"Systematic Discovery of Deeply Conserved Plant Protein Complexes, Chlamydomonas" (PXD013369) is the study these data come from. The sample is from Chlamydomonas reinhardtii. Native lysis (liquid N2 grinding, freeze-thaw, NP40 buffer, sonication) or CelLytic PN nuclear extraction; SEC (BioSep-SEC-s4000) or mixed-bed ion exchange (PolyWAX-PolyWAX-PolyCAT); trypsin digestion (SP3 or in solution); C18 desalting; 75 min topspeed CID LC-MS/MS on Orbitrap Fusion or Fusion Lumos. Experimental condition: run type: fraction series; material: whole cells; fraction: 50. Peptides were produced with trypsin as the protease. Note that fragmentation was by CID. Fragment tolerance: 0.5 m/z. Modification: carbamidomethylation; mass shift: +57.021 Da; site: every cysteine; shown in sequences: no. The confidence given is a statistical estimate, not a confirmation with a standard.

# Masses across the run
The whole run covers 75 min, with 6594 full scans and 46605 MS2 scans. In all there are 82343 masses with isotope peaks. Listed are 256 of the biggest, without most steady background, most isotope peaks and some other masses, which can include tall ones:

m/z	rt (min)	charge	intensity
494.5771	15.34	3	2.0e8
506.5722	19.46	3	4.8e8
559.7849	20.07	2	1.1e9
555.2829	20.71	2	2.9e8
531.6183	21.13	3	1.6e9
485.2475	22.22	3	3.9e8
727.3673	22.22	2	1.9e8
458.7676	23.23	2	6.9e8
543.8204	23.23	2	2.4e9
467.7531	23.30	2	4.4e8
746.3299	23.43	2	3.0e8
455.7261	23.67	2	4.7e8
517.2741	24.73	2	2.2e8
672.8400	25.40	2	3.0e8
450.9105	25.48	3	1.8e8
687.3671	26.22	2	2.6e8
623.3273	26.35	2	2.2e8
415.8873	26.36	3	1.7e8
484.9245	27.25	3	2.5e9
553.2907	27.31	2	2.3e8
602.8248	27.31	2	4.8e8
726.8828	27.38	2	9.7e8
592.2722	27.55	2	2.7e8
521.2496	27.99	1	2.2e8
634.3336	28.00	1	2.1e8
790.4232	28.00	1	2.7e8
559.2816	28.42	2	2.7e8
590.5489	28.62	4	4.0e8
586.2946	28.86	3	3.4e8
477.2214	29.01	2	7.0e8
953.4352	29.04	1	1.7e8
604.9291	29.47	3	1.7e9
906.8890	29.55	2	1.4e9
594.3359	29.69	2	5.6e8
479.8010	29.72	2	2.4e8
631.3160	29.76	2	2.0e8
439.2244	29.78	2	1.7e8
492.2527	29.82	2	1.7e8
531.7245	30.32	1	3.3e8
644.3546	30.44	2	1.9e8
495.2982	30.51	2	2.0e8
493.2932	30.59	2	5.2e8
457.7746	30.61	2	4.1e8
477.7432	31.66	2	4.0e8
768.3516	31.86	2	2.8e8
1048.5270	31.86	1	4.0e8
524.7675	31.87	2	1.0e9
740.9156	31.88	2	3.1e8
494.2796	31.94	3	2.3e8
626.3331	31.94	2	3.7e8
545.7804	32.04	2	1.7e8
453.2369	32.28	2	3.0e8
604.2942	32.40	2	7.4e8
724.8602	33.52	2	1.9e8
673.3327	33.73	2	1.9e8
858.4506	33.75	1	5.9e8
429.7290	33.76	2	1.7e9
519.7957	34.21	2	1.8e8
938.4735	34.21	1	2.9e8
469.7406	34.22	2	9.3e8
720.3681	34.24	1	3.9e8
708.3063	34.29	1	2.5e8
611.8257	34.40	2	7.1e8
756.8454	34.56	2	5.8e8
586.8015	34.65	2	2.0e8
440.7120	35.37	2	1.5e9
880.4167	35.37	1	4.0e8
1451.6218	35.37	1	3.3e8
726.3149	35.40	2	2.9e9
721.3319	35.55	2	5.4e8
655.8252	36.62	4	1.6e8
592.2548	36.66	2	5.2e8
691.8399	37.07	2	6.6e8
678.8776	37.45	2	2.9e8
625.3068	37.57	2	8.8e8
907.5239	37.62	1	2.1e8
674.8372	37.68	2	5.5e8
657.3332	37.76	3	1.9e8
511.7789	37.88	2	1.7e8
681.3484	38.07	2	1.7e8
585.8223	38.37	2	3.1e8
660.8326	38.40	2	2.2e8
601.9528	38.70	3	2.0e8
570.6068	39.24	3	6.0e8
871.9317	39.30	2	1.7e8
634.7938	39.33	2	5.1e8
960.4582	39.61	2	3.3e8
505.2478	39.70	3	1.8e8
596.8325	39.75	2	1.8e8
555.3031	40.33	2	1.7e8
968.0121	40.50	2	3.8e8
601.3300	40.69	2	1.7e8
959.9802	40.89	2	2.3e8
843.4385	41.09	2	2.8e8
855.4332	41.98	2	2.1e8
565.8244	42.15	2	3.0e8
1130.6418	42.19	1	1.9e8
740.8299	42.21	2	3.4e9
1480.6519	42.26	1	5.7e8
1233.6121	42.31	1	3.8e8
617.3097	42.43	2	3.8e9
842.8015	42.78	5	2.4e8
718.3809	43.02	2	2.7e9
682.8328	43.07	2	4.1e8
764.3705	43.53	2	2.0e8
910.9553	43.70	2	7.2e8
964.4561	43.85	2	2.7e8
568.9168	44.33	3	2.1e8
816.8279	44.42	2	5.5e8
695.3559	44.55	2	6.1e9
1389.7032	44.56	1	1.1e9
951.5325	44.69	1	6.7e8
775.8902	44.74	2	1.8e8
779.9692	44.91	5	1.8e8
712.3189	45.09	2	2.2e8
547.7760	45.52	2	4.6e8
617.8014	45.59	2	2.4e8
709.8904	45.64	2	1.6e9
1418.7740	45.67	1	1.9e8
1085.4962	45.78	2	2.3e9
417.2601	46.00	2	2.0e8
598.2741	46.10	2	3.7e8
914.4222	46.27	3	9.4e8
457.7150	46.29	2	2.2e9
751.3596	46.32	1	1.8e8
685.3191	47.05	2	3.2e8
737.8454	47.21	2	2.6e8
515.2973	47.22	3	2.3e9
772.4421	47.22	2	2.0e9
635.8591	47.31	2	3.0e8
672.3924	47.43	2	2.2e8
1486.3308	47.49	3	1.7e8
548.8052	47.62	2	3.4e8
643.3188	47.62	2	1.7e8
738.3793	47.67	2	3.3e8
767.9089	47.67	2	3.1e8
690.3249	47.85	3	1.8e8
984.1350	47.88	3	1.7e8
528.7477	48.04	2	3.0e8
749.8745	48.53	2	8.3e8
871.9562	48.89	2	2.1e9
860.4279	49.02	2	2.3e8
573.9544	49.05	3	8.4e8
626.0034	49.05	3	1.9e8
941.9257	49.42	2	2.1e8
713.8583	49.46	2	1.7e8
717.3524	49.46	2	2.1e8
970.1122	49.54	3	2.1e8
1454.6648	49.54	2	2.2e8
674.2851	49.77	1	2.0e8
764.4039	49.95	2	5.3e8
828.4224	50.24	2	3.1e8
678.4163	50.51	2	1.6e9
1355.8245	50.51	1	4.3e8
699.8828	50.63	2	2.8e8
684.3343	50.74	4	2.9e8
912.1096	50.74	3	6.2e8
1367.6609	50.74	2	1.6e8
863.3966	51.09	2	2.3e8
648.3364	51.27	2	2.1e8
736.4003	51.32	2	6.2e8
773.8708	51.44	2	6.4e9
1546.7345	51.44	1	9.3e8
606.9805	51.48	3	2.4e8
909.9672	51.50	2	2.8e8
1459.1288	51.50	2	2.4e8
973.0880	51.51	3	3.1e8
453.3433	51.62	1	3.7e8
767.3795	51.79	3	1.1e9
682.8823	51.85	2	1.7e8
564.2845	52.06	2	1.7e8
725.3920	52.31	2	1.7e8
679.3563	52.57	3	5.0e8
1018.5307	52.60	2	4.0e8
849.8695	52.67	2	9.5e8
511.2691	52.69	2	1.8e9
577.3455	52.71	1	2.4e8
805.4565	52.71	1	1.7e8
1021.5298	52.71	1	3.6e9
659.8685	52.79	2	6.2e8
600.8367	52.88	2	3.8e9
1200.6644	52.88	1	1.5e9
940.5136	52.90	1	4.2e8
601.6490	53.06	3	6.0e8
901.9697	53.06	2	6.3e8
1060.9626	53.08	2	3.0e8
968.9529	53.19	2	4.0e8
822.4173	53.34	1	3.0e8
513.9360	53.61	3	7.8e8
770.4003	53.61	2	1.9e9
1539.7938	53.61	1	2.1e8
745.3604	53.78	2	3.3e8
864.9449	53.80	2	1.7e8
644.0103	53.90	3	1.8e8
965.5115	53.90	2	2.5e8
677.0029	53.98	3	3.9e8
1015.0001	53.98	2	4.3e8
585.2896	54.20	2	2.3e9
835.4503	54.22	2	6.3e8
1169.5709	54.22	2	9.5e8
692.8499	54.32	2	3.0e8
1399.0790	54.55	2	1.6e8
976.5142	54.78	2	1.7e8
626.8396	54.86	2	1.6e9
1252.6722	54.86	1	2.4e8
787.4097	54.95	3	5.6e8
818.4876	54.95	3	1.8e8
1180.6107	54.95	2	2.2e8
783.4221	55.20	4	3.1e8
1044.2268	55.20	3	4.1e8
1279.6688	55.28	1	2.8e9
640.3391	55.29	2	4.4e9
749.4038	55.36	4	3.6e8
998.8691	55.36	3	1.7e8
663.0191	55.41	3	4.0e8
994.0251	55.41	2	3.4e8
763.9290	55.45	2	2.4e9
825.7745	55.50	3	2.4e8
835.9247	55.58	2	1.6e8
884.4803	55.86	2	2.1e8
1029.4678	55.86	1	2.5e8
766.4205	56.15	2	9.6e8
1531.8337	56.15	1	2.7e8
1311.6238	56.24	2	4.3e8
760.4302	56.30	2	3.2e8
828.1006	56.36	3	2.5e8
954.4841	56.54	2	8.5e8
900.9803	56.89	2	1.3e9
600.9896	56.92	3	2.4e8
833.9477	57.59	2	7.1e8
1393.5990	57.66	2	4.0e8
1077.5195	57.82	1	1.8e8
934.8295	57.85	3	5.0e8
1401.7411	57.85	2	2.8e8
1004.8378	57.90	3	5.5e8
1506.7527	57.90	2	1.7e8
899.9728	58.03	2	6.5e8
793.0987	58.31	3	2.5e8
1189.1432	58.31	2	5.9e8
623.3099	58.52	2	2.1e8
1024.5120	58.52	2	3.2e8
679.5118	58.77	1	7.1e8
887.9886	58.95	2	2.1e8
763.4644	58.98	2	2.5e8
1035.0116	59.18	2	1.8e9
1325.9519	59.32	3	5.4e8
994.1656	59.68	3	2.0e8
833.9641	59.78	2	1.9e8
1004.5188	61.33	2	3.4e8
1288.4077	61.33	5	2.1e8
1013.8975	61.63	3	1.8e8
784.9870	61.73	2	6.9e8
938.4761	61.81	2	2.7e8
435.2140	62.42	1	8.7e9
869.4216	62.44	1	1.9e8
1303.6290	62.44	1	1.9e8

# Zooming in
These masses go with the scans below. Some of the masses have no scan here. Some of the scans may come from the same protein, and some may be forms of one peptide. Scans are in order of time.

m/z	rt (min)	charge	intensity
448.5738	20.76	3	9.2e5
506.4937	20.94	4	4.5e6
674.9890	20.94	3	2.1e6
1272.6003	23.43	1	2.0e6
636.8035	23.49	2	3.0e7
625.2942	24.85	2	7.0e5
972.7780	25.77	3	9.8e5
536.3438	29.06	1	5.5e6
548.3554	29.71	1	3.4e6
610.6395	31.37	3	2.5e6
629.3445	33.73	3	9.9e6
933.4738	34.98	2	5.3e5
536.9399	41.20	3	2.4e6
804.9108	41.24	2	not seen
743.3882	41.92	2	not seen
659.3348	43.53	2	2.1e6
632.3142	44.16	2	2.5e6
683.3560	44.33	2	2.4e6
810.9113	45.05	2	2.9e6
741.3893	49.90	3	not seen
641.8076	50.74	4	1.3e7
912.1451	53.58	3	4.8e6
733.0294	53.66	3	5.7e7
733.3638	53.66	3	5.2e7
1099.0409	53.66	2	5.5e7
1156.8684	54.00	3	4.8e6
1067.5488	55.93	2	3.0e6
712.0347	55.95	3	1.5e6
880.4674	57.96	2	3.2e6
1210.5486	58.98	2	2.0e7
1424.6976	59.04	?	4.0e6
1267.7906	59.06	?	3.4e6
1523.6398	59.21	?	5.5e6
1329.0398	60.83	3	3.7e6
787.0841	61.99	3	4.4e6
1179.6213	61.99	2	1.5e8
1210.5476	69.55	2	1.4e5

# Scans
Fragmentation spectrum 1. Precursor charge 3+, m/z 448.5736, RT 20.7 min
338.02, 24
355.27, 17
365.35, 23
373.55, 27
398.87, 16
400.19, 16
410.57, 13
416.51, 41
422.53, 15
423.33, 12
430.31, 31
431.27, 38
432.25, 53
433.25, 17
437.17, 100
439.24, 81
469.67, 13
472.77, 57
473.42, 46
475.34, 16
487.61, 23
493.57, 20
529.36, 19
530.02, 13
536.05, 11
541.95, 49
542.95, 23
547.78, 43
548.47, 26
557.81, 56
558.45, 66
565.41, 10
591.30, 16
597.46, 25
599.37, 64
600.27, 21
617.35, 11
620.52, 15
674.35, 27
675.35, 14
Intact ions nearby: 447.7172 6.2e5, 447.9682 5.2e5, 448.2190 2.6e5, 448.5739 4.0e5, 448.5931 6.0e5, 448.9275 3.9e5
Interpretation: RVLDDAGGYHIK, 90%
Protein: Pyruvate kinase (CHLRE_03g144847v5, A0A2K3DV78)
Peak labels: y6 674.35, y7(2+) 373.55, y6(2+) 338.02, y6 13C 675.35, y5 617.35

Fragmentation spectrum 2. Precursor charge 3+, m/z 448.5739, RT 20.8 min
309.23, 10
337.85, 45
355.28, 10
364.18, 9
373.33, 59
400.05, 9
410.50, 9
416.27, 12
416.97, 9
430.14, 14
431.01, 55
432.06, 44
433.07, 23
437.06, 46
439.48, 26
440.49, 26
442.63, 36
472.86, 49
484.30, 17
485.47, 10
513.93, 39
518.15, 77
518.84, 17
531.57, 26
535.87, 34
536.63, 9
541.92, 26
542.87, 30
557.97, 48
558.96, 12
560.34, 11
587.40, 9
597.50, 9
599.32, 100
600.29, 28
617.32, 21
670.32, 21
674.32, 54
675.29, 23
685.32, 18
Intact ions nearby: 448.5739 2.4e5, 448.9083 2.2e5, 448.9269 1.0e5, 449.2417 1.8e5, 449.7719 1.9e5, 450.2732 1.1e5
Same precursor as scan 1 and at about the same time. Shared peaks include that scan's y5, y6, y6(2+) and y7(2+).
Interpretation: RVLDDAGGYHIK, 99%
Protein: Pyruvate kinase (CHLRE_03g144847v5, A0A2K3DV78)
Peak labels: b5 or b11(2+) 599.32, y7(2+) 373.33, y8(2+) 431.01, y6 674.32, y6(2+) 337.85, parent-H2O(3+) 442.63, b10(2+) 542.87, y6 13C 675.29, y5 617.32, b6 670.32, b4 484.30, y4 560.34, b7-H2O(2+) 355.28

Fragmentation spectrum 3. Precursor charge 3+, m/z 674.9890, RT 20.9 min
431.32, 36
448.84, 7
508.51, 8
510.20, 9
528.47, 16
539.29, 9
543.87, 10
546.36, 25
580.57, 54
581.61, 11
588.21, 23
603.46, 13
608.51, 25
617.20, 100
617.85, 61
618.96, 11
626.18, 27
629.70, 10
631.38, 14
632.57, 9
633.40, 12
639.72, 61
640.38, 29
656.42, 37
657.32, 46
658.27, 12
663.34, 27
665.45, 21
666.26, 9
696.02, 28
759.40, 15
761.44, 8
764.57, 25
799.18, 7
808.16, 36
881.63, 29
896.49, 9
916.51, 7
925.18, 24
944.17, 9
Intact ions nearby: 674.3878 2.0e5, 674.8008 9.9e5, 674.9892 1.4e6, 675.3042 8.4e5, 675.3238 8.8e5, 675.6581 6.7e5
Interpretation: FNFSHGTHQAHQEVLDR, 99%
Protein: Pyruvate kinase (CHLRE_03g144847v5, A0A2K3DV78)
Peak labels: y10(2+) or b16(3+) 617.20, y14(2+) 808.16, y15(2+) 881.63, y12(2+) 696.02, y16(3+) 626.18, y13(2+) 764.57, b16(2+) 925.18, y15(3+) 588.21, y6 759.40, y5 631.38, b5 633.40, y7 896.49, y14(3+) or y9-H2O(2+) 539.29, y13(3+) 510.20, b13(2+) 761.44, y14-H2O(2+) 799.18, y7(2+) 448.84

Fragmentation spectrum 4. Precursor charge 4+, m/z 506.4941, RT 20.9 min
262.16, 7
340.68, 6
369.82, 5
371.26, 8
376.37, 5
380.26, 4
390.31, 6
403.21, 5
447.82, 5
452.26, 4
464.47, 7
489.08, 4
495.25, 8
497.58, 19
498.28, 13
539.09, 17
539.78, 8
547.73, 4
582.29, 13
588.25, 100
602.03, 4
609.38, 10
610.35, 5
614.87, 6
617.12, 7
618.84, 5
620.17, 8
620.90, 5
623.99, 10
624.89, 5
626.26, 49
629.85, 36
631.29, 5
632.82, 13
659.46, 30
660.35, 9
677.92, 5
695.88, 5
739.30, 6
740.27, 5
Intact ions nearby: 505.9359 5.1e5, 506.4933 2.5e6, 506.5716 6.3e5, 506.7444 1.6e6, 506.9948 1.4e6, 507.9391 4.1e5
Same neutral mass as scan 3, at another charge and at about the same time. The peaks in common include scan 3's y5, y12(2+), y15(3+) and y16(3+).
Interpretation: FNFSHGTHQAHQEVLDR, 99%
Protein: Pyruvate kinase (CHLRE_03g144847v5, A0A2K3DV78)
Peak labels: y15(3+) 588.25, y16(3+) 626.26, y14(3+) or y9-H2O(2+) 539.09, b11(2+) 632.82, b11-H2O(2+) 623.99, b2 262.16, y5 631.29, y12(2+) 695.88, y3 403.21

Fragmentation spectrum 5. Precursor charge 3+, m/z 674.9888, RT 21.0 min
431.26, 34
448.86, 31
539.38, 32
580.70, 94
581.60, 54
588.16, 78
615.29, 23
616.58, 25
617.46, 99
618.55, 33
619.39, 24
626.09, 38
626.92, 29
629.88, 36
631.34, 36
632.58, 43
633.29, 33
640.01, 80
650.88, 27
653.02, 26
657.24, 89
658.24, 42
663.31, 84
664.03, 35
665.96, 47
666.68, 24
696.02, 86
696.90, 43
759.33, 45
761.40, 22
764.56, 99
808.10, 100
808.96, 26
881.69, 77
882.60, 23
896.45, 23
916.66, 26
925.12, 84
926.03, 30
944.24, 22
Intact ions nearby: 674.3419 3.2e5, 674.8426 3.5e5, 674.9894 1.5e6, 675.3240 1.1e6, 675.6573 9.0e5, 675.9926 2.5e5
The same precursor as scan 3 and at about the same time. Shared peaks include scan 3's y6, y7, y12(2+), y13(2+), y14(2+), y15(2+), y15(3+) and y16(3+).
Interpretation: FNFSHGTHQAHQEVLDR, 99%
Protein: Pyruvate kinase (CHLRE_03g144847v5, A0A2K3DV78)
Peak labels: y14(2+) 808.10, y13(2+) 764.56, y12(2+) 696.02, b16(2+) 925.12, y15(3+) 588.16, y15(2+) 881.69, y6 759.33, y16(3+) 626.09, y5 631.34, b5 633.29, y7 896.45, b5-H2O 615.29, b13(2+) 761.40

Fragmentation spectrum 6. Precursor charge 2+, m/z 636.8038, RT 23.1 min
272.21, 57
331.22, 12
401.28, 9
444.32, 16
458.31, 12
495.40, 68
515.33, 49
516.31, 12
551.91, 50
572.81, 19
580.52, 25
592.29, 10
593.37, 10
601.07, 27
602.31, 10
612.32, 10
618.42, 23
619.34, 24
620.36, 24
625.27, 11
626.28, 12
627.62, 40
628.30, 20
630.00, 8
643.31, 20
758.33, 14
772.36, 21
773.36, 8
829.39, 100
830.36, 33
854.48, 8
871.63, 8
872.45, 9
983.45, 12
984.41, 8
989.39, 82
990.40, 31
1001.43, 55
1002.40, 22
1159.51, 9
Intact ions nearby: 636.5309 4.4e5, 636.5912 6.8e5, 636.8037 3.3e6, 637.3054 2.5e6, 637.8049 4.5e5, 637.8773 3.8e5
Interpretation: IGICGEQGGEPR, 99%
Protein: pyruvate, phosphate dikinase (CHLRE_17g734548v5, A0A2K3CR97)
Peak labels: y8 829.39, y9 989.39, y9(2+) 495.40, y2 272.21, b10 1001.43, y10(2+) 551.91, y5 515.33, parent-H2O(2+) 627.62, y8 13C 830.36, y9 13C 990.40, y11(2+) 580.52, b10 13C 1002.40, y7 772.36, y6 643.31, b4 444.32, b7 758.33, y4 458.31, y5 13C 516.31, b10-H2O 983.45, y6-NH3 626.28, y6-H2O 625.27, b6-H2O 612.32, y3 401.28, y11 1159.51, b9 872.45, b9-H2O 854.48, y7 13C 773.36

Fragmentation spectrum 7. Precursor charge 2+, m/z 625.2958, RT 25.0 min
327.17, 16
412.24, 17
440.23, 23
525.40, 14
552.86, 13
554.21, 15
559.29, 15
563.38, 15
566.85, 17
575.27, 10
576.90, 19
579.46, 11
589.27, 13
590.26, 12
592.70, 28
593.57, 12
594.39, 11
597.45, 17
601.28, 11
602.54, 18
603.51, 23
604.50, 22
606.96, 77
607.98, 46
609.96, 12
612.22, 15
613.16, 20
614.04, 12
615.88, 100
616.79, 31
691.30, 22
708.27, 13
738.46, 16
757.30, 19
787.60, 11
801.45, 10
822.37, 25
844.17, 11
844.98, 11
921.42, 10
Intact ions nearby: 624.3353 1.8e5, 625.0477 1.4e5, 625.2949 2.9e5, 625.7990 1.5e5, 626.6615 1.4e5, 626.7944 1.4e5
Interpretation: AEQVMSESGGVR, 99%
Protein: pyruvate, phosphate dikinase (CHLRE_17g734548v5, A0A2K3CR97)
Peak labels: parent-H2O(2+) 615.88, y8 822.37, y7 691.30, b7-H2O 757.30, b5 559.29, y10(2+) 525.40, y9 921.42

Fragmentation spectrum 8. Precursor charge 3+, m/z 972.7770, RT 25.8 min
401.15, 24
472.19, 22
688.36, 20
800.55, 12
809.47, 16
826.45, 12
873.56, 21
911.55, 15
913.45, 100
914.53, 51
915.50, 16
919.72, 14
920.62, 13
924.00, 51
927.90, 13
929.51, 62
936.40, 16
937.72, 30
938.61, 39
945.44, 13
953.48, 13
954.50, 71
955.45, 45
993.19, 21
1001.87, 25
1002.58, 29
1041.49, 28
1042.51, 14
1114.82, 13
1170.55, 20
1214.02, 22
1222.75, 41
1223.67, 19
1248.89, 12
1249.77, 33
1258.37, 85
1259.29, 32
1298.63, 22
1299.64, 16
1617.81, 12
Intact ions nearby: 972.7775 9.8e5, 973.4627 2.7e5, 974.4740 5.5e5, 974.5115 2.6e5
Interpretation: KTEEEGSDAQTAEQIQEQPQSEAPER with an M+1 precursor, 90%
Protein: Pyruvate kinase (CHLRE_03g144847v5, A0A2K3DV78)
Peak labels: y8 913.45, b23(2+) 1258.37, y8 13C 914.53, b22(2+) 1222.75, y9 1041.49, b18(2+) 1001.87, y3 401.15, y4 472.19, y11 1298.63, b16(2+) 873.56, b18-H2O(2+) 993.19, y6 688.36, y10 1170.55, y11 13C 1299.64, b15(2+) 809.47, y9 13C 1042.51, b20(2+) 1114.82, b15 1617.81, b15-H2O(2+) 800.55

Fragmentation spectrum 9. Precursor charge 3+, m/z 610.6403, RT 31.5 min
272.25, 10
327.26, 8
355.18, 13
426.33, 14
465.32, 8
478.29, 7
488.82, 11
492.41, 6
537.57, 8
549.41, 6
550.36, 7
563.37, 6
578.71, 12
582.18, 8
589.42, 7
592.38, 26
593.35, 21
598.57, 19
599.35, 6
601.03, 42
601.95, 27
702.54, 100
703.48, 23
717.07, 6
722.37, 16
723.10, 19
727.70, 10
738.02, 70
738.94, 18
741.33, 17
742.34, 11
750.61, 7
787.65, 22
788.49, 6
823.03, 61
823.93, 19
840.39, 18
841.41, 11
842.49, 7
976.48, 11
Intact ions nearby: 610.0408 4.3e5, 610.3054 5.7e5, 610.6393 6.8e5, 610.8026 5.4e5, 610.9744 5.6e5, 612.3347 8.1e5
Interpretation: LAAVAPGGGADGSVAYMHGK with an M+1 precursor, 90%
Protein: Pyruvate kinase (CHLRE_03g144847v5, A0A2K3DV78)
Peak labels: y15(2+) 702.54, y16(2+) 738.02, y18(2+) 823.03, y17(2+) 787.65, b5 426.33, b4 355.18, a4 327.26, y16(3+) 492.41

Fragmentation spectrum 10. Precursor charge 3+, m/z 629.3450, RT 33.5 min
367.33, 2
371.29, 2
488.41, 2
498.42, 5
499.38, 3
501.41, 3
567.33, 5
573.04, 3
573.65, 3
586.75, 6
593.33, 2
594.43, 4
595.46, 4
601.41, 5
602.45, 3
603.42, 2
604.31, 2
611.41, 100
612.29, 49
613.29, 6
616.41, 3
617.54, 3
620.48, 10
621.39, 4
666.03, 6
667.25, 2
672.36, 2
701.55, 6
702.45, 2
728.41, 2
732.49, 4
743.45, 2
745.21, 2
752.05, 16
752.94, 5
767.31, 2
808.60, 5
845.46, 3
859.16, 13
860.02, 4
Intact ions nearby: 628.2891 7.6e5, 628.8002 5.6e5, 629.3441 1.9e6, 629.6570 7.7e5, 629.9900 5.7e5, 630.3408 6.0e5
Interpretation: no reliable match

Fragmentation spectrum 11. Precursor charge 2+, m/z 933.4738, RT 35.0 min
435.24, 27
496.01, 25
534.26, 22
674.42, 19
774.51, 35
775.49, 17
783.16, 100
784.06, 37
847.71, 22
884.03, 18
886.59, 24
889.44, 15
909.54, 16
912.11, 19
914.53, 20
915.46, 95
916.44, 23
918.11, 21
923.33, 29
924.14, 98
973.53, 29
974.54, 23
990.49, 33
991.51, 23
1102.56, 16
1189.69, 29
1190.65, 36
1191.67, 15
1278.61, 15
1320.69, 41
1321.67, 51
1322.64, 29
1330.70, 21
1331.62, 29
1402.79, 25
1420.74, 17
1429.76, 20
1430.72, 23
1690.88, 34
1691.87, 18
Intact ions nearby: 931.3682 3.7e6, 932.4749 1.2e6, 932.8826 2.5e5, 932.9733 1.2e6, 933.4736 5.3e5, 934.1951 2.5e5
Interpretation: VAEQVMSESGGVRVPYR with an M+2 precursor, 85%; or other, 15%
Protein: pyruvate, phosphate dikinase (CHLRE_17g734548v5, A0A2K3CR97)
Peak labels: y14(2+) 783.16, y9 990.49, y11-NH3 1189.69, y9-NH3 973.53, parent-H2O(2+) 923.33, y3 435.24, y9(2+) 496.01, y8-NH3 886.59, y9 13C 991.51, y4 534.26, y15(2+) 847.71, b13 1330.70, b14 1429.76, y10-NH3 1102.56

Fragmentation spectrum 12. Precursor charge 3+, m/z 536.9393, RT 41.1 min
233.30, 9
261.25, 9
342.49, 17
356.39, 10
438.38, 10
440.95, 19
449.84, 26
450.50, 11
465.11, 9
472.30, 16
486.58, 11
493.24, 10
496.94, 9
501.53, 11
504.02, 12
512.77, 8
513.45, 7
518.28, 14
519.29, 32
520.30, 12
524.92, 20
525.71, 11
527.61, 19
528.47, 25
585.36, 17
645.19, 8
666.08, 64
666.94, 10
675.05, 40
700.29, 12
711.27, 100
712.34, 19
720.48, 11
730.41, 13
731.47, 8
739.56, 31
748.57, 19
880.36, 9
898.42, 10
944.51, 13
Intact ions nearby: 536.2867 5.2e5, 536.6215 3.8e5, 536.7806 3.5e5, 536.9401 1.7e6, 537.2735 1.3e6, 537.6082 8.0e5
Interpretation: IFLHEAPTDFYQK, 99%
Protein: Pyruvate kinase (CHLRE_03g144847v5, A0A2K3DV78)
Peak labels: b6 711.27, y11-H2O(2+) 666.08, y11(2+) 675.05, y12-H2O(2+) 739.56, y7(2+) 449.84, y12(2+) 748.57, b6 13C 712.34, y4 585.36, y5 700.29, y11(3+) 450.50, b4-H2O 493.24, b6(2+) 356.39, y7 898.42, y3 438.38, b2 261.25, b9(2+) 512.77

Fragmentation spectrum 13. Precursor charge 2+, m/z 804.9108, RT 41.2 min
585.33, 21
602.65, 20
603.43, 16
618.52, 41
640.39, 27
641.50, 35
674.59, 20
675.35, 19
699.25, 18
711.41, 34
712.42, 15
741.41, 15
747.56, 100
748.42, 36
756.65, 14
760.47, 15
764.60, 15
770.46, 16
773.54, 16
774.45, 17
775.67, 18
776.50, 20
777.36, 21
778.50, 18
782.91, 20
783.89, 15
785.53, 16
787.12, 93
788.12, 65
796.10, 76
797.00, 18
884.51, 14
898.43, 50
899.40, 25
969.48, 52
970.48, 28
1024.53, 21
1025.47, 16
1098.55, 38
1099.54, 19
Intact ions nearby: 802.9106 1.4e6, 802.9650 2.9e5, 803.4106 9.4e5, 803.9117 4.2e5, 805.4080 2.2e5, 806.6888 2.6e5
The same neutral mass as scan 12, in a different charge state and at about the same time. Recurring here: that scan's b6, y4 and y7.
Interpretation: IFLHEAPTDFYQK, 90%
Protein: Pyruvate kinase (CHLRE_03g144847v5, A0A2K3DV78)
Peak labels: parent-H2O(2+) 796.10, y8 969.48, y7 898.43, y10(2+) 618.52, y9 1098.55, b6 711.41, y8 13C 970.48, b5 640.39, y7 13C 899.40, y4 585.33, b9 1024.53, y9 13C 1099.54, b9 13C 1025.47, b6 13C 712.42

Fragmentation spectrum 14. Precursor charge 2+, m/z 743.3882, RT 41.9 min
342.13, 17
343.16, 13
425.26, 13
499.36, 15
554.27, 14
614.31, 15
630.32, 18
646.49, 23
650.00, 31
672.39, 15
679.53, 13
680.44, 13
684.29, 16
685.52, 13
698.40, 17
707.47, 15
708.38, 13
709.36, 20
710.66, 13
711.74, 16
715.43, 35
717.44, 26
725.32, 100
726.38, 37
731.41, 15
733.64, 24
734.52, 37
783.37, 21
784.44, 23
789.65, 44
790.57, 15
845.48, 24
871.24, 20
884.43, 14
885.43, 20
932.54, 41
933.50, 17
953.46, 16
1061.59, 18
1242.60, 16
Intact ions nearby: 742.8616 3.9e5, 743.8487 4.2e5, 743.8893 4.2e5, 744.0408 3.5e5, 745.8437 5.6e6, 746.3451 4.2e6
Interpretation: (-17.03)-QAEIESGAAFVRPK, 99%
Protein: Uncharacterized protein (CHLRE_06g280650v5, A8J209)
Peak labels: y9 932.54, parent-H2O(2+) 734.52, y6 717.44, y8 845.48, y5 646.49, y10 1061.59, b7 698.40, y9 13C 933.50, b12 1242.60, y4 499.36, b5 554.27, b4 425.26

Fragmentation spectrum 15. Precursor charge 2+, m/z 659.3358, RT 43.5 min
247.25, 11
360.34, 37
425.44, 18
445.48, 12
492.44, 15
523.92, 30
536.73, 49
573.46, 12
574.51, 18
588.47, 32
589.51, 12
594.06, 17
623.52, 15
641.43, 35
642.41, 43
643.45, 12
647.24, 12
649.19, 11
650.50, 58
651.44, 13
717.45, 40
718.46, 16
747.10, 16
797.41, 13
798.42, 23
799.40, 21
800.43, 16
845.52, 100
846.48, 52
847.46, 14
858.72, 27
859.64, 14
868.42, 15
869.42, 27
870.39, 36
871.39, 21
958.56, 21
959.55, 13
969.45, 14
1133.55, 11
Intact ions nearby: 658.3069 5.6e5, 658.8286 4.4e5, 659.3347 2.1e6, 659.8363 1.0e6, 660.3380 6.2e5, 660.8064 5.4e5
Interpretation: MDLIQEYHLR, 99%
Protein: Pyruvate kinase (CHLRE_03g144847v5, A0A2K3DV78)
Peak labels: y6 845.52, parent-H2O(2+) 650.50, y6 13C 846.48, y8(2+) 536.73, y5 717.45, b3 360.34, y4 588.47, y7 958.56, y3 425.44, y9(2+) 594.06, y5 13C 718.46, y7 13C 959.55, a5 573.46, y4 13C 589.51, b2 247.25

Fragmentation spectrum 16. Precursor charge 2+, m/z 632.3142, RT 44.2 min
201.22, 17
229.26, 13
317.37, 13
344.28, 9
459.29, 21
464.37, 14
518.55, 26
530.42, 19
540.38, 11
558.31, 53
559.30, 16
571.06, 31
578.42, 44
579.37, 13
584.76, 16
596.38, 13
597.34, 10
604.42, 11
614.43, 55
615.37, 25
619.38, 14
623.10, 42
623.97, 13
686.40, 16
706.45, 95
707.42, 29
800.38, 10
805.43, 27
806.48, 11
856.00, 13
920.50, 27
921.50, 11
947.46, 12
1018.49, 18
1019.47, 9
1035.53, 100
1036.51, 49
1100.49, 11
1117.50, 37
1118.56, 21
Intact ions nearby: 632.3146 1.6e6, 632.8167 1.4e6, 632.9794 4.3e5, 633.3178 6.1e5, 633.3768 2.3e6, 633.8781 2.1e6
Interpretation: DIDDVQNFAVK, 99%
Protein: Pyruvate kinase (CHLRE_03g144847v5, A0A2K3DV78)
Peak labels: y9 1035.53, y6 706.45, b5 558.31, y9 13C 1036.51, y5 578.42, parent-H2O(2+) 623.10, b10 1117.50, y6 13C 707.42, y8 920.50, y7 805.43, y9(2+) 518.55, b4 459.29, b10 13C 1118.56, b9 1018.49, a2 201.22, b6 686.40, b5 13C 559.30, y4 464.37, b2 or y2-NH3 229.26, y5 13C 579.37, y3 317.37, b8 947.46, y8 13C 921.50, b10-NH3 1100.49, b5-H2O 540.38, y7 13C 806.48, b7 800.38, b3 344.28, b9 13C 1019.47

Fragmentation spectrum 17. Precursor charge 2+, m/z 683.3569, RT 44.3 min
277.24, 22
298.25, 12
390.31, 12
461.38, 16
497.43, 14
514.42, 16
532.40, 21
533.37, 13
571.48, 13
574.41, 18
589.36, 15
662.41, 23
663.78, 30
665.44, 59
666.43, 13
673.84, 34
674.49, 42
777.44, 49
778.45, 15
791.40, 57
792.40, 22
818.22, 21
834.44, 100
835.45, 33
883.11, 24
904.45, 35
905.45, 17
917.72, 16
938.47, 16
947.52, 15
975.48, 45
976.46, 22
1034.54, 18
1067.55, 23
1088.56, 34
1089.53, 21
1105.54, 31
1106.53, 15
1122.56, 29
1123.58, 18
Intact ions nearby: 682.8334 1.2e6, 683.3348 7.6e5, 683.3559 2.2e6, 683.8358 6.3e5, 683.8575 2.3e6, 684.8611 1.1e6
Interpretation: IFASLGPASYDPK, 99%
Protein: Pyruvate kinase (CHLRE_03g144847v5, A0A2K3DV78)
Peak labels: y8 834.44, y7 777.44, parent-H2O(2+) 674.49, y11-NH3 1088.56, y8 13C 835.45, y11 1105.54, b11 1122.56, y6-H2O 662.41, y11-NH3 13C 1089.53, b5 532.40, y10 1034.54, b11 13C 1123.58, b5-H2O 514.42, y7 13C 778.45, b6 589.36, y9 947.52, y11 13C 1106.53

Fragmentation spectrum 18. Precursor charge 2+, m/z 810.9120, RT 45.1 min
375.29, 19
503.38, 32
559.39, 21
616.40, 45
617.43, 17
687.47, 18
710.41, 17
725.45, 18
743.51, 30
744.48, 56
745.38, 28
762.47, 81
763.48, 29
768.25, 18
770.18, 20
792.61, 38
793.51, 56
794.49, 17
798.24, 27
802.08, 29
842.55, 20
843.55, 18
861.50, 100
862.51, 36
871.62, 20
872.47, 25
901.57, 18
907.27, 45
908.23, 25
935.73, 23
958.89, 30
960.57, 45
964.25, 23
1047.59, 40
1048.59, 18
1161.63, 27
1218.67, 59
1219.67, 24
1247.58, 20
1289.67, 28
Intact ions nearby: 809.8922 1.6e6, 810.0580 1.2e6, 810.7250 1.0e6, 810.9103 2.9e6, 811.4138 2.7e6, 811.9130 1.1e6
Interpretation: SPFAGNSVVCVQSLR, 99%
Protein: Pyruvate kinase (CHLRE_03g144847v5, A0A2K3DV78)
Peak labels: y7 861.50, y6 762.47, y11 1218.67, y8 960.57, y9 1047.59, y7 13C 862.51, y4 503.38, y6 13C 763.48, parent-H2O(2+) 802.08, y12 1289.67, y10 1161.63, y11 13C 1219.67, y3 375.29, y9 13C 1048.59

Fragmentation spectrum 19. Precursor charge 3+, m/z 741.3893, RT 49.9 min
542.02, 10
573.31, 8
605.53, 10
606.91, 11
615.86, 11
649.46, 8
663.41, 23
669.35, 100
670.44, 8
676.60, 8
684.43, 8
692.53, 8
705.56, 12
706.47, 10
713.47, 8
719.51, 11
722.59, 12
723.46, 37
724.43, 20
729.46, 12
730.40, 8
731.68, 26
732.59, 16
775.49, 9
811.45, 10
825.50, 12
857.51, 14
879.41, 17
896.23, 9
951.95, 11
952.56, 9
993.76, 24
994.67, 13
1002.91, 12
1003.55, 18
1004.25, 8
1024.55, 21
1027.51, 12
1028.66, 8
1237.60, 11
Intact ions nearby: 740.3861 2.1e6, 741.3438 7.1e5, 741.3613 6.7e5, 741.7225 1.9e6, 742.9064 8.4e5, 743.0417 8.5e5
Interpretation: YRPPCPVIVLSDHDWVLR, 90%
Protein: Pyruvate kinase (CHLRE_03g144847v5, A0A2K3DV78)
Peak labels: b17(2+) 1024.55, y6 or b14(2+) 825.50, y8 1027.51, y16(2+) 951.95, b9(2+) 542.02, y4 573.31, y8 13C 1028.66

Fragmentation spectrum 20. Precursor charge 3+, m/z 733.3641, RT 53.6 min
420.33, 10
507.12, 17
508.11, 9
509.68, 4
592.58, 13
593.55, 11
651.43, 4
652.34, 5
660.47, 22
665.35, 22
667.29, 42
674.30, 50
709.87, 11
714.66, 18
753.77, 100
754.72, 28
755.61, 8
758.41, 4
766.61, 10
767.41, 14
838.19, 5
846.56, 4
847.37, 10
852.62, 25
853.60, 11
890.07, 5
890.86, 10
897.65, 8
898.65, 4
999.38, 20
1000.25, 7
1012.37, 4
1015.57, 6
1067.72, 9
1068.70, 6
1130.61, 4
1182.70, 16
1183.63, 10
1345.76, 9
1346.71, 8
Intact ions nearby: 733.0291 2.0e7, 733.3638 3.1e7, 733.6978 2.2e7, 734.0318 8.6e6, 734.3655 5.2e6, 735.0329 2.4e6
Interpretation: TVAFLHEVGLDYVSCSPFR with an M+1 precursor, 99%
Protein: pyruvate, phosphate dikinase (CHLRE_17g734548v5, A0A2K3CR97)
Peak labels: y7 852.62, y17(2+) 999.38, b11 1182.70, y7 13C 853.60, b11 13C 1183.63, b14(2+) 766.61, b10 1067.72, b12 1345.76, b8 897.65, b12 13C 1346.71, b10 13C 1068.70, y8 1015.57, b15(2+) 846.56, y9 1130.61, b8 13C 898.65, b18(2+) 1012.37

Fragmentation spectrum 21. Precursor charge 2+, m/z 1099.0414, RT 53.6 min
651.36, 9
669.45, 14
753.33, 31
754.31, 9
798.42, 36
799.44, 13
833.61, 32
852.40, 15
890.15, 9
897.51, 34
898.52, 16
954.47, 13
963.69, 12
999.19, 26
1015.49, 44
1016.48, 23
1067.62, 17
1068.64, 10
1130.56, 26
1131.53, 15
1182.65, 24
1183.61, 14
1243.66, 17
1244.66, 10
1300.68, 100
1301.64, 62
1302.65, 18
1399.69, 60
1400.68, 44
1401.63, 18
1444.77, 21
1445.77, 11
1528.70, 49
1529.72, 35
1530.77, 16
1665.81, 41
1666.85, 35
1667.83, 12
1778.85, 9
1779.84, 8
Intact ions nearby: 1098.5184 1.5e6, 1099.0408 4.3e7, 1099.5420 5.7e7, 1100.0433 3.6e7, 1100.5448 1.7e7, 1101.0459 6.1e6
Interpretation: TVAFLHEVGLDYVSCSPFR, 99%
Protein: pyruvate, phosphate dikinase (CHLRE_17g734548v5, A0A2K3CR97)
Peak labels: y11 1300.68, y11 13C 1301.64, y12 1399.69, y13 1528.70, y8 1015.49, y12 13C 1400.68, y14 1665.81, b7 798.42, y14 13C 1666.85, y13 13C 1529.72, b8 897.51, y14(2+) 833.61, y6 753.33, y9 1130.56, y17(2+) 999.19, b11 1182.65, y8 13C 1016.48, b13 1444.77, y10 1243.66, b10 1067.62, b8 13C 898.52, y7 852.40, y9 13C 1131.53, b11 13C 1183.61, b6 669.45, b7 13C 799.44, b9 954.47, y16(2+) 963.69, b13 13C 1445.77, b10 13C 1068.64, y10 13C 1244.66, y15 or b16 1778.85, y6 13C 754.31, y15(2+) or b16(2+) 890.15, b6-H2O 651.36

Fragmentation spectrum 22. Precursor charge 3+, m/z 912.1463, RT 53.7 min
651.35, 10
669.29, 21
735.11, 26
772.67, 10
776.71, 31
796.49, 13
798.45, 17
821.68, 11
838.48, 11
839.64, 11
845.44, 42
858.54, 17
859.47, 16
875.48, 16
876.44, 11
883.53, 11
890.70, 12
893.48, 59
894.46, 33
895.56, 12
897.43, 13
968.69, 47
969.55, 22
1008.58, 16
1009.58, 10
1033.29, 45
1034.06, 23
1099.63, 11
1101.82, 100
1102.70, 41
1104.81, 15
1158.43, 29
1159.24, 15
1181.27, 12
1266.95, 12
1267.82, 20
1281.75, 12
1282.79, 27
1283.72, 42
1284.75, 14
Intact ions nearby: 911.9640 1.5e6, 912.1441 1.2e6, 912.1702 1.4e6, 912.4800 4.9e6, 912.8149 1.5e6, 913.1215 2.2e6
Interpretation: TVAFLHEVGLDYVSCSPFRVPIAR with an M+1 precursor, 90%
Protein: pyruvate, phosphate dikinase (CHLRE_17g734548v5, A0A2K3CR97)
Peak labels: y19(2+) 1101.82, y17(2+) 968.69, y18(2+) 1033.29, y22(3+) 845.44, y13(2+) 776.71, y20(2+) 1158.43, b6 669.29, b7 798.45, y7 858.54, b8 897.43, y15(2+) 890.70, y21(3+) 821.68, b6-H2O 651.35, y20(3+) 772.67

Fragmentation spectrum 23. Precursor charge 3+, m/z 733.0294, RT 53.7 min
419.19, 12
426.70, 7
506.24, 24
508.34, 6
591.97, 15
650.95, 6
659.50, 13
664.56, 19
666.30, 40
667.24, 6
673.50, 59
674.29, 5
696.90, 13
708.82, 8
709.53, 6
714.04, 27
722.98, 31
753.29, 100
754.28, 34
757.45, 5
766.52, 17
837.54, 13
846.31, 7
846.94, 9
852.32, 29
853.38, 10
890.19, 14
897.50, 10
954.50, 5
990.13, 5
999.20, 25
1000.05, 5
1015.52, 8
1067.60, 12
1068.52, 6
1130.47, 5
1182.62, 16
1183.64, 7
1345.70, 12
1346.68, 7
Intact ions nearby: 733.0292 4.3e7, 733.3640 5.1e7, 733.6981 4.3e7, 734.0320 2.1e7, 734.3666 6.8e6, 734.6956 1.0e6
Same neutral mass as scan 21, at another charge and at about the same time. Shared peaks include that scan's b9, b10, b11, y6, y7, y8, y9 and y17(2+).
Interpretation: TVAFLHEVGLDYVSCSPFR, 99%
Protein: pyruvate, phosphate dikinase (CHLRE_17g734548v5, A0A2K3CR97)
Peak labels: y6 753.29, b12(2+) 673.50, y5 666.30, y6 13C 754.28, b13(2+) 722.98, y7 852.32, b13-H2O(2+) 714.04, y17(2+) 999.20, y4 506.24, b12-H2O(2+) 664.56, b14(2+) 766.52, b11 1182.62, b11(2+) 591.97, y15(2+) or b16(2+) 890.19, b15-H2O(2+) 837.54, y3 or b4 419.19, b10 1067.60, b12 1345.70, y7 13C 853.38, b8 897.50, y8 1015.52, b11 13C 1183.64, b15(2+) 846.31, y7(2+) 426.70, b12 13C 1346.68, b10 13C 1068.52, y5 13C 667.24, y11(2+) 650.95, y8(2+) 508.34, b14-H2O(2+) 757.45, y9 1130.47, y17-H2O(2+) 990.13, b9 954.50

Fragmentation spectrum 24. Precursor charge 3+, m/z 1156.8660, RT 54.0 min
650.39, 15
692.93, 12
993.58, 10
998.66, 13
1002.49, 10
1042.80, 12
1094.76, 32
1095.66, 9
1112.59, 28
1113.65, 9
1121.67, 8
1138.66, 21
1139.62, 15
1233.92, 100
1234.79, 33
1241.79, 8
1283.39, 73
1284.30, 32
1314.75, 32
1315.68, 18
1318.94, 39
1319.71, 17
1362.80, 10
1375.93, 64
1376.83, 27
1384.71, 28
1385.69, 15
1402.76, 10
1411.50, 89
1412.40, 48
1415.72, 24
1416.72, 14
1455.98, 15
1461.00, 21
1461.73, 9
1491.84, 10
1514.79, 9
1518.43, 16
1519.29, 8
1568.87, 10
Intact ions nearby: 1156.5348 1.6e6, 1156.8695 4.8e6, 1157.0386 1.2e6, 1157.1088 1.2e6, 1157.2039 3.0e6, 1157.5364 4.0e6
Interpretation: AEMTDVANAVYDGTDAVMLSGETANGAYPHAAVR with an M+1 precursor, 55%; or AEMTDVANAVYDGTDAVMLSGETAN(+0.98)GAYPHAAVR, 35%
Protein: Pyruvate kinase (CHLRE_03g144847v5, A0A2K3DV78)
Peak labels for the first candidate: y24(2+) 1233.92, y28(2+) 1411.50, y25(2+) 1283.39, y27(2+) 1375.93, y26(2+) 1318.94, y22(2+) 1094.76, y29(2+) 1461.00, y30(2+) 1518.43, y6 650.39, y31(2+) 1568.87, b10 1002.49

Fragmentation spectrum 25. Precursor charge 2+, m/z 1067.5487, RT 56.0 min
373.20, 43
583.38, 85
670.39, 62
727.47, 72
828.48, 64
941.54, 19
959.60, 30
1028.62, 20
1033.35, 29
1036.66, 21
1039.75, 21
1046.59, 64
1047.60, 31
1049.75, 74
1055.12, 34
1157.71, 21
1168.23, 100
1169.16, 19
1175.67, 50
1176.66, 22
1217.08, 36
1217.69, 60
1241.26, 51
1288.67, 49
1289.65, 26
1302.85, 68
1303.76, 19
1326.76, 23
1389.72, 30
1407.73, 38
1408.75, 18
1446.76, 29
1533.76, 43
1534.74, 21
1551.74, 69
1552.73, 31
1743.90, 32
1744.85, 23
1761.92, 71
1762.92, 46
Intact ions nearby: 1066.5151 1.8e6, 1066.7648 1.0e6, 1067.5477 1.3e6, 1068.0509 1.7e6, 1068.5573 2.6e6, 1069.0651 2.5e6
Interpretation: TVITATQMLESMTGSPLPTR, 90%
Protein: Pyruvate kinase (CHLRE_03g144847v5, A0A2K3DV78)
Peak labels: y5 583.38, y7 727.47, b17 1761.92, b15 1551.74, y8 828.48, y10 1046.59, y6 670.39, y11 or b11 1175.67, y12 1288.67, b17 13C 1762.92, b15-H2O 1533.76, y3 373.20, b13 1407.73, b17-H2O 1743.90, b15 13C 1552.73, y10 13C 1047.60, b9 or y9 959.60, b13-H2O 1389.72, b14-H2O 1446.76, b11-H2O 1157.71, y10-H2O 1028.62, b9-H2O or y9-H2O 941.54, b13 13C 1408.75

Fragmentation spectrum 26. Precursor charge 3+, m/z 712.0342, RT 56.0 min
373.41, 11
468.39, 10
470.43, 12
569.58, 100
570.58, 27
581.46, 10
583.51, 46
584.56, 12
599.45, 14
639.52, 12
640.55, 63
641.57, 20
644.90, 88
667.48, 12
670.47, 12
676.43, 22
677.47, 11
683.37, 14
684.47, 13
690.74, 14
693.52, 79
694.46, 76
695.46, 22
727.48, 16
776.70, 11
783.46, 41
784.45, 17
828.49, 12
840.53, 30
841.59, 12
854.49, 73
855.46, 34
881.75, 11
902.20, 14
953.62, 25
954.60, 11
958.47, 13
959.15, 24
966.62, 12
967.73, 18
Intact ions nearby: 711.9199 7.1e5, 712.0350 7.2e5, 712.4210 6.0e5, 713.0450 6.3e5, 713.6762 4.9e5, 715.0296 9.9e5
The same neutral mass as scan 25, at another charge and at about the same time. The peaks in common include that scan's y5, y6, y7 and y8.
Interpretation: TVITATQMLESMTGSPLPTR, 90%
Protein: Pyruvate kinase (CHLRE_03g144847v5, A0A2K3DV78)
Peak labels: y12(2+) 644.90, y5 583.51, y18(2+) 967.73, y7 727.48, y6 670.47, y5 13C 584.56, y8 828.49

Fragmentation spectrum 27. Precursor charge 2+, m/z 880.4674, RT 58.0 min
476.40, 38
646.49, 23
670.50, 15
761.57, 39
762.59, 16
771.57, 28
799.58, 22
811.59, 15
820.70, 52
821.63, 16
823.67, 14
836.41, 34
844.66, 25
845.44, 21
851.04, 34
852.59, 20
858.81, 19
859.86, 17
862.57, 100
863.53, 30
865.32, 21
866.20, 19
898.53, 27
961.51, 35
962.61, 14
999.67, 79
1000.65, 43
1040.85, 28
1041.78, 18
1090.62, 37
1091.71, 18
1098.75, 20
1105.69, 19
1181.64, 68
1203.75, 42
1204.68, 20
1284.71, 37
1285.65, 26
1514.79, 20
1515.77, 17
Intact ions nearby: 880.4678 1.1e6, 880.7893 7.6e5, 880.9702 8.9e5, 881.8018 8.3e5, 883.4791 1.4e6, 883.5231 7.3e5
Interpretation: NIDTILEVTDGIMVAR, 99%
Protein: Pyruvate kinase (CHLRE_03g144847v5, A0A2K3DV78)
Peak labels: y8 862.57, b9 999.67, b9 13C 1000.65, y11 1203.75, y7 761.57, y4 476.40, y10 1090.62, b12 1284.71, y9 961.51, y8 13C 863.53, a7 771.57, b8 898.53, b12 13C 1285.65, y6 646.49, b7 799.58, b14 1514.79, y11 13C 1204.68, y10 13C 1091.71, b14 13C 1515.77, y7 13C 762.59, b6 670.50, y9 13C 962.61, y15(2+) 823.67

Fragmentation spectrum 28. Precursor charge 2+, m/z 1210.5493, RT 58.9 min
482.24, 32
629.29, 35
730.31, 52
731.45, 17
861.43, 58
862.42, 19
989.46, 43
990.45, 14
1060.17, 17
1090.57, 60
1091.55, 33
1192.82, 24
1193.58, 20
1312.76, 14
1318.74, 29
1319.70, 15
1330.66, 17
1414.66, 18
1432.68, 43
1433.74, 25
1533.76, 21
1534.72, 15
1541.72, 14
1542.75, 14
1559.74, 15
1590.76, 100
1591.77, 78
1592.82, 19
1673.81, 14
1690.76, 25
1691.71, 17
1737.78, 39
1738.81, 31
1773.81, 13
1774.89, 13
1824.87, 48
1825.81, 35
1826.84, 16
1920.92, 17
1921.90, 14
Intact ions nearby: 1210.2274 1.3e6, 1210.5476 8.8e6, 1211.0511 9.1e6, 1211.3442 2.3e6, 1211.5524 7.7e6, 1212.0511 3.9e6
Interpretation: TAEFFSFGTNDLTQMTFGYSR, 99%
Protein: pyruvate, phosphate dikinase (CHLRE_17g734548v5, A0A2K3CR97)
Peak labels: y14 1590.76, y14 13C 1591.77, y9 1090.57, y7 861.43, y6 730.31, y16 1824.87, y8 989.46, y12 1432.68, y15 1737.78, y16 13C 1825.81, y5 629.29, y9 13C 1091.55, y4 482.24, y15 13C 1738.81, y11 1318.74, b15 1690.76, y12 13C 1433.74, y13 1533.76, y7 13C 862.42, b13-NH3 or y12-H2O 1414.66, y6 13C 731.45, b17-H2O 1920.92, b12 1330.66, y18(2+) 1060.17, b15 13C 1691.71, y13 13C 1534.72, y11 13C 1319.70, b14 1559.74, b14-NH3 1542.75, y8 13C 990.45, b14-H2O 1541.72, b15-NH3 1673.81, b16-H2O 1773.81, b16-H2O 13C 1774.89

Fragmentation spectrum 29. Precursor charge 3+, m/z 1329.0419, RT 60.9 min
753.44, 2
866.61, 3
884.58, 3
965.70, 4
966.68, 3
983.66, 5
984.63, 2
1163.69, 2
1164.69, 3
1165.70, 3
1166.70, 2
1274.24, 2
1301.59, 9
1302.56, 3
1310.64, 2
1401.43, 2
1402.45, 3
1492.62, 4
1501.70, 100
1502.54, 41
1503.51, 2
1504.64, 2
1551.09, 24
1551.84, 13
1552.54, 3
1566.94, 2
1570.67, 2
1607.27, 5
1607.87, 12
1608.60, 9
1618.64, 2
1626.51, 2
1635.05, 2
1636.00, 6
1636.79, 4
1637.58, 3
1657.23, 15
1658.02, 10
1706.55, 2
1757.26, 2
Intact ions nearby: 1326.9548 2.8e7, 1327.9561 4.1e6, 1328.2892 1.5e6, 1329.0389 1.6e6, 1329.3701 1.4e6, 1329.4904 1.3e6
Interpretation: LATGETVVLVPTSDPLFEGFTGADGIHIVGVNFPTLTAK with an M+1 precursor, 55%; or other, 45%
Protein: Pyruvate kinase (CHLRE_03g144847v5, A0A2K3DV78), if the peptide is right
Peak labels: y29(2+) 1501.70, y30(2+) 1551.09, y32(2+) 1657.23, y25(2+) 1301.59, y31(2+) 1607.27, b10 983.66, b10-H2O 965.70, b9-H2O 866.61, b10-H2O 13C 966.68, y27(2+) 1402.45, b9 884.58, b10 13C 984.63, b8-H2O 753.44, y15 1566.94, y34(2+) 1757.26

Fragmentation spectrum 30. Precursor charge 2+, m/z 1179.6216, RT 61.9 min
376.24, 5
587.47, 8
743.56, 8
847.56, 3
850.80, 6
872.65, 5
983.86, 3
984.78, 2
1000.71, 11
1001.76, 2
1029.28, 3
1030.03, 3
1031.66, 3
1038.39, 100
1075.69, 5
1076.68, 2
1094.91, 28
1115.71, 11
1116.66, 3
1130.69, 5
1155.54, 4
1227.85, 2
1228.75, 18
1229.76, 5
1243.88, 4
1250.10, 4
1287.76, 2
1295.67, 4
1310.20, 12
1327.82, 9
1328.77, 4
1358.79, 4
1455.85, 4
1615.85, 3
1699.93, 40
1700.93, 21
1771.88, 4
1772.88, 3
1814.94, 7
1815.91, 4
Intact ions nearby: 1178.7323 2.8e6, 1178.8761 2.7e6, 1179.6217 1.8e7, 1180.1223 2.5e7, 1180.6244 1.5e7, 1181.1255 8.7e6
Interpretation: GILPYDPFQVLDQEGVGELIR, 99%
Protein: pyruvate, phosphate dikinase (CHLRE_17g734548v5, A0A2K3CR97)
Peak labels: y18(2+) 1038.39, y15 1699.93, y19(2+) 1094.91, y15 13C 1700.93, y11 1228.75, y10 1115.71, y9 1000.71, y12 1327.82, y7 743.56, y5 587.47, y16 1814.94, y15(2+) 850.80, y11 13C 1229.76, b10 1130.69, y8 872.65, b12 1358.79, y13 1455.85, b16 1771.88, y12 13C 1328.77, y16 13C 1815.91, b11 1243.88, y10 13C 1116.66, y18-H2O(2+) 1029.28, b9 1031.66, b16 13C 1772.88, b14 1615.85, y9 13C 1001.76

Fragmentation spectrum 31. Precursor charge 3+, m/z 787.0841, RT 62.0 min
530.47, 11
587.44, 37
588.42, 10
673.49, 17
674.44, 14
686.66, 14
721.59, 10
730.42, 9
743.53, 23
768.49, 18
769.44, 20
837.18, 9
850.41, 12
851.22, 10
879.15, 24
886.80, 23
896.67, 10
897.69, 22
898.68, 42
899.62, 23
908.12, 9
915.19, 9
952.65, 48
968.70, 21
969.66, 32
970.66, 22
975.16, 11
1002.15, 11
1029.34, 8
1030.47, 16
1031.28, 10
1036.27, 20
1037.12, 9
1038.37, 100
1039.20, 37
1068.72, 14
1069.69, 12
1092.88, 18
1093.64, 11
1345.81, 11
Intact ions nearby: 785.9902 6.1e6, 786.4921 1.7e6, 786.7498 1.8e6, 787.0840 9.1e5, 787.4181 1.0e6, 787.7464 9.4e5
Interpretation: GILPYDPFQVLDQEGVGELIR with an M+1 precursor, 90%
Protein: pyruvate, phosphate dikinase (CHLRE_17g734548v5, A0A2K3CR97)
Peak labels: y18(2+) 1038.37, y5 587.44, y7 743.53, b16(2+) 886.80, b19(2+) 1036.27, b20(2+) 1092.88, y6 686.66, y15(2+) 850.41, y4 530.47, y5 13C 588.42, b15(2+) 837.18, y16(2+) 908.12, b17(2+) 915.19

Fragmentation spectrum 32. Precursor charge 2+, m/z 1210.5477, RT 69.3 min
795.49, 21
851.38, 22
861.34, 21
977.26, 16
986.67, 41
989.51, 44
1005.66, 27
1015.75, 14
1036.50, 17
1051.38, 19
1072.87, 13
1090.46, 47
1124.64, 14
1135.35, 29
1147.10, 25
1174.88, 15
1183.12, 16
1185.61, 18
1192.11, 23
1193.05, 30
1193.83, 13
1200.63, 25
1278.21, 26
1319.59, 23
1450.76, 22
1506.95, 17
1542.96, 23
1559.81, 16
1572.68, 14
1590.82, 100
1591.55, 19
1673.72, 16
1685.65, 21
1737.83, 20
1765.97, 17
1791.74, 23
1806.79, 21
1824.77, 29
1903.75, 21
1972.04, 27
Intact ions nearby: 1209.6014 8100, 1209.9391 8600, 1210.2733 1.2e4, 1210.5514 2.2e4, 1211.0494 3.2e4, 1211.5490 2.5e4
The same precursor as scan 28, but 10 min later. Recurring here: that scan's b14, y7, y8, y9, y14, y15 and y16.
Interpretation: TAEFFSFGTNDLTQMTFGYSR, 90%
Protein: pyruvate, phosphate dikinase (CHLRE_17g734548v5, A0A2K3CR97)
Peak labels: y14 1590.82, y9 1090.46, y8 989.51, y17(2+) 986.67, y16 1824.77, y17 1972.04, b11-NH3 1200.63, b16 1791.74, y7 861.34, y16-H2O 1806.79, y15 1737.83, y10-H2O 1185.61, b15-NH3 1673.72, b14 1559.81, y19(2+) 1124.64, y14-H2O 1572.68

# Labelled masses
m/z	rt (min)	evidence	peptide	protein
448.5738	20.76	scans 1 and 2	RVLDDAGGYHIK	Pyruvate kinase (A0A2K3DV78)
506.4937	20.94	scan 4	FNFSHGTHQAHQEVLDR	Pyruvate kinase (A0A2K3DV78)
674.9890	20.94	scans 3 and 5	FNFSHGTHQAHQEVLDR	Pyruvate kinase (A0A2K3DV78)
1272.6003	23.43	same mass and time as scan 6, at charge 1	IGICGEQGGEPR	pyruvate, phosphate dikinase (A0A2K3CR97)
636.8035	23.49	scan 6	IGICGEQGGEPR	pyruvate, phosphate dikinase (A0A2K3CR97)
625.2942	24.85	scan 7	AEQVMSESGGVR	pyruvate, phosphate dikinase (A0A2K3CR97)
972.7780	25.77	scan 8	KTEEEGSDAQTAEQIQEQPQSEAPER with an M+1 precursor	Pyruvate kinase (A0A2K3DV78)
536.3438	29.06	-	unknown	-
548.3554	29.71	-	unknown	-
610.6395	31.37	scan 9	LAAVAPGGGADGSVAYMHGK with an M+1 precursor	Pyruvate kinase (A0A2K3DV78)
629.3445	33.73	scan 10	unknown	-
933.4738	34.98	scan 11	VAEQVMSESGGVRVPYR with an M+2 precursor	pyruvate, phosphate dikinase (A0A2K3CR97)
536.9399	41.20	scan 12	IFLHEAPTDFYQK	Pyruvate kinase (A0A2K3DV78)
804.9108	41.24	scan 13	IFLHEAPTDFYQK	Pyruvate kinase (A0A2K3DV78)
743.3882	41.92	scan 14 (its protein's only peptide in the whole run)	(-17.03)-QAEIESGAAFVRPK	Uncharacterized protein (A8J209) (rests on one peptide)
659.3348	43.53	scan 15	MDLIQEYHLR	Pyruvate kinase (A0A2K3DV78)
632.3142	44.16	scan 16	DIDDVQNFAVK	Pyruvate kinase (A0A2K3DV78)
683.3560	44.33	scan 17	IFASLGPASYDPK	Pyruvate kinase (A0A2K3DV78)
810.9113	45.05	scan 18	SPFAGNSVVCVQSLR	Pyruvate kinase (A0A2K3DV78)
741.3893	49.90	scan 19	YRPPCPVIVLSDHDWVLR	Pyruvate kinase (A0A2K3DV78)
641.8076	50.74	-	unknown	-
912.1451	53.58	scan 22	TVAFLHEVGLDYVSCSPFRVPIAR with an M+1 precursor	pyruvate, phosphate dikinase (A0A2K3CR97)
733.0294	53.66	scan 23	TVAFLHEVGLDYVSCSPFR	pyruvate, phosphate dikinase (A0A2K3CR97)
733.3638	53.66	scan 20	TVAFLHEVGLDYVSCSPFR with an M+1 precursor	pyruvate, phosphate dikinase (A0A2K3CR97)
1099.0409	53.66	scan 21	TVAFLHEVGLDYVSCSPFR	pyruvate, phosphate dikinase (A0A2K3CR97)
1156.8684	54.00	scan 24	AEMTDVANAVYDGTDAVMLSGETANGAYPHAAVR with an M+1 precursor (uncertain)	Pyruvate kinase (A0A2K3DV78)
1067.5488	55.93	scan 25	TVITATQMLESMTGSPLPTR	Pyruvate kinase (A0A2K3DV78)
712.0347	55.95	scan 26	TVITATQMLESMTGSPLPTR	Pyruvate kinase (A0A2K3DV78)
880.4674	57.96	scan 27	NIDTILEVTDGIMVAR	Pyruvate kinase (A0A2K3DV78)
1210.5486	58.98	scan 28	TAEFFSFGTNDLTQMTFGYSR	pyruvate, phosphate dikinase (A0A2K3CR97)
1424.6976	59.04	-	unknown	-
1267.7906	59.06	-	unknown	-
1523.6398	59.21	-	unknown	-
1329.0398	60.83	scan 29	LATGETVVLVPTSDPLFEGFTGADGIHIVGVNFPTLTAK with an M+1 precursor (uncertain)	Pyruvate kinase (A0A2K3DV78), if the peptide is right
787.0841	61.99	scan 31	GILPYDPFQVLDQEGVGELIR with an M+1 precursor	pyruvate, phosphate dikinase (A0A2K3CR97)
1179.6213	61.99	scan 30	GILPYDPFQVLDQEGVGELIR	pyruvate, phosphate dikinase (A0A2K3CR97)
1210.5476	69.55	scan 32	TAEFFSFGTNDLTQMTFGYSR	pyruvate, phosphate dikinase (A0A2K3CR97)

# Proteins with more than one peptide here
- Scans 1, 2, 3, 4, 5, 8, 9, 12, 13, 15, 16, 17, 18, 19, 24, 25, 26 and 27: 13 peptides of Pyruvate kinase (CHLRE_03g144847v5, A0A2K3DV78). These scans cover residues 8-33, 116-125, 210-226, 362-372, 394-405, 418-433, 462-515, 598-615, 712-726, 744-756, 771-783 and 892-911 of its 2523 residues. Scan 29 may belong here too.
- Scans 6, 7, 11, 20, 21, 22, 23, 28, 30, 31 and 32: 7 peptides of pyruvate, phosphate dikinase (CHLRE_17g734548v5, A0A2K3CR97). These scans cover residues 808-824, 844-864, 878-898 and 913-948 of its 967 residues.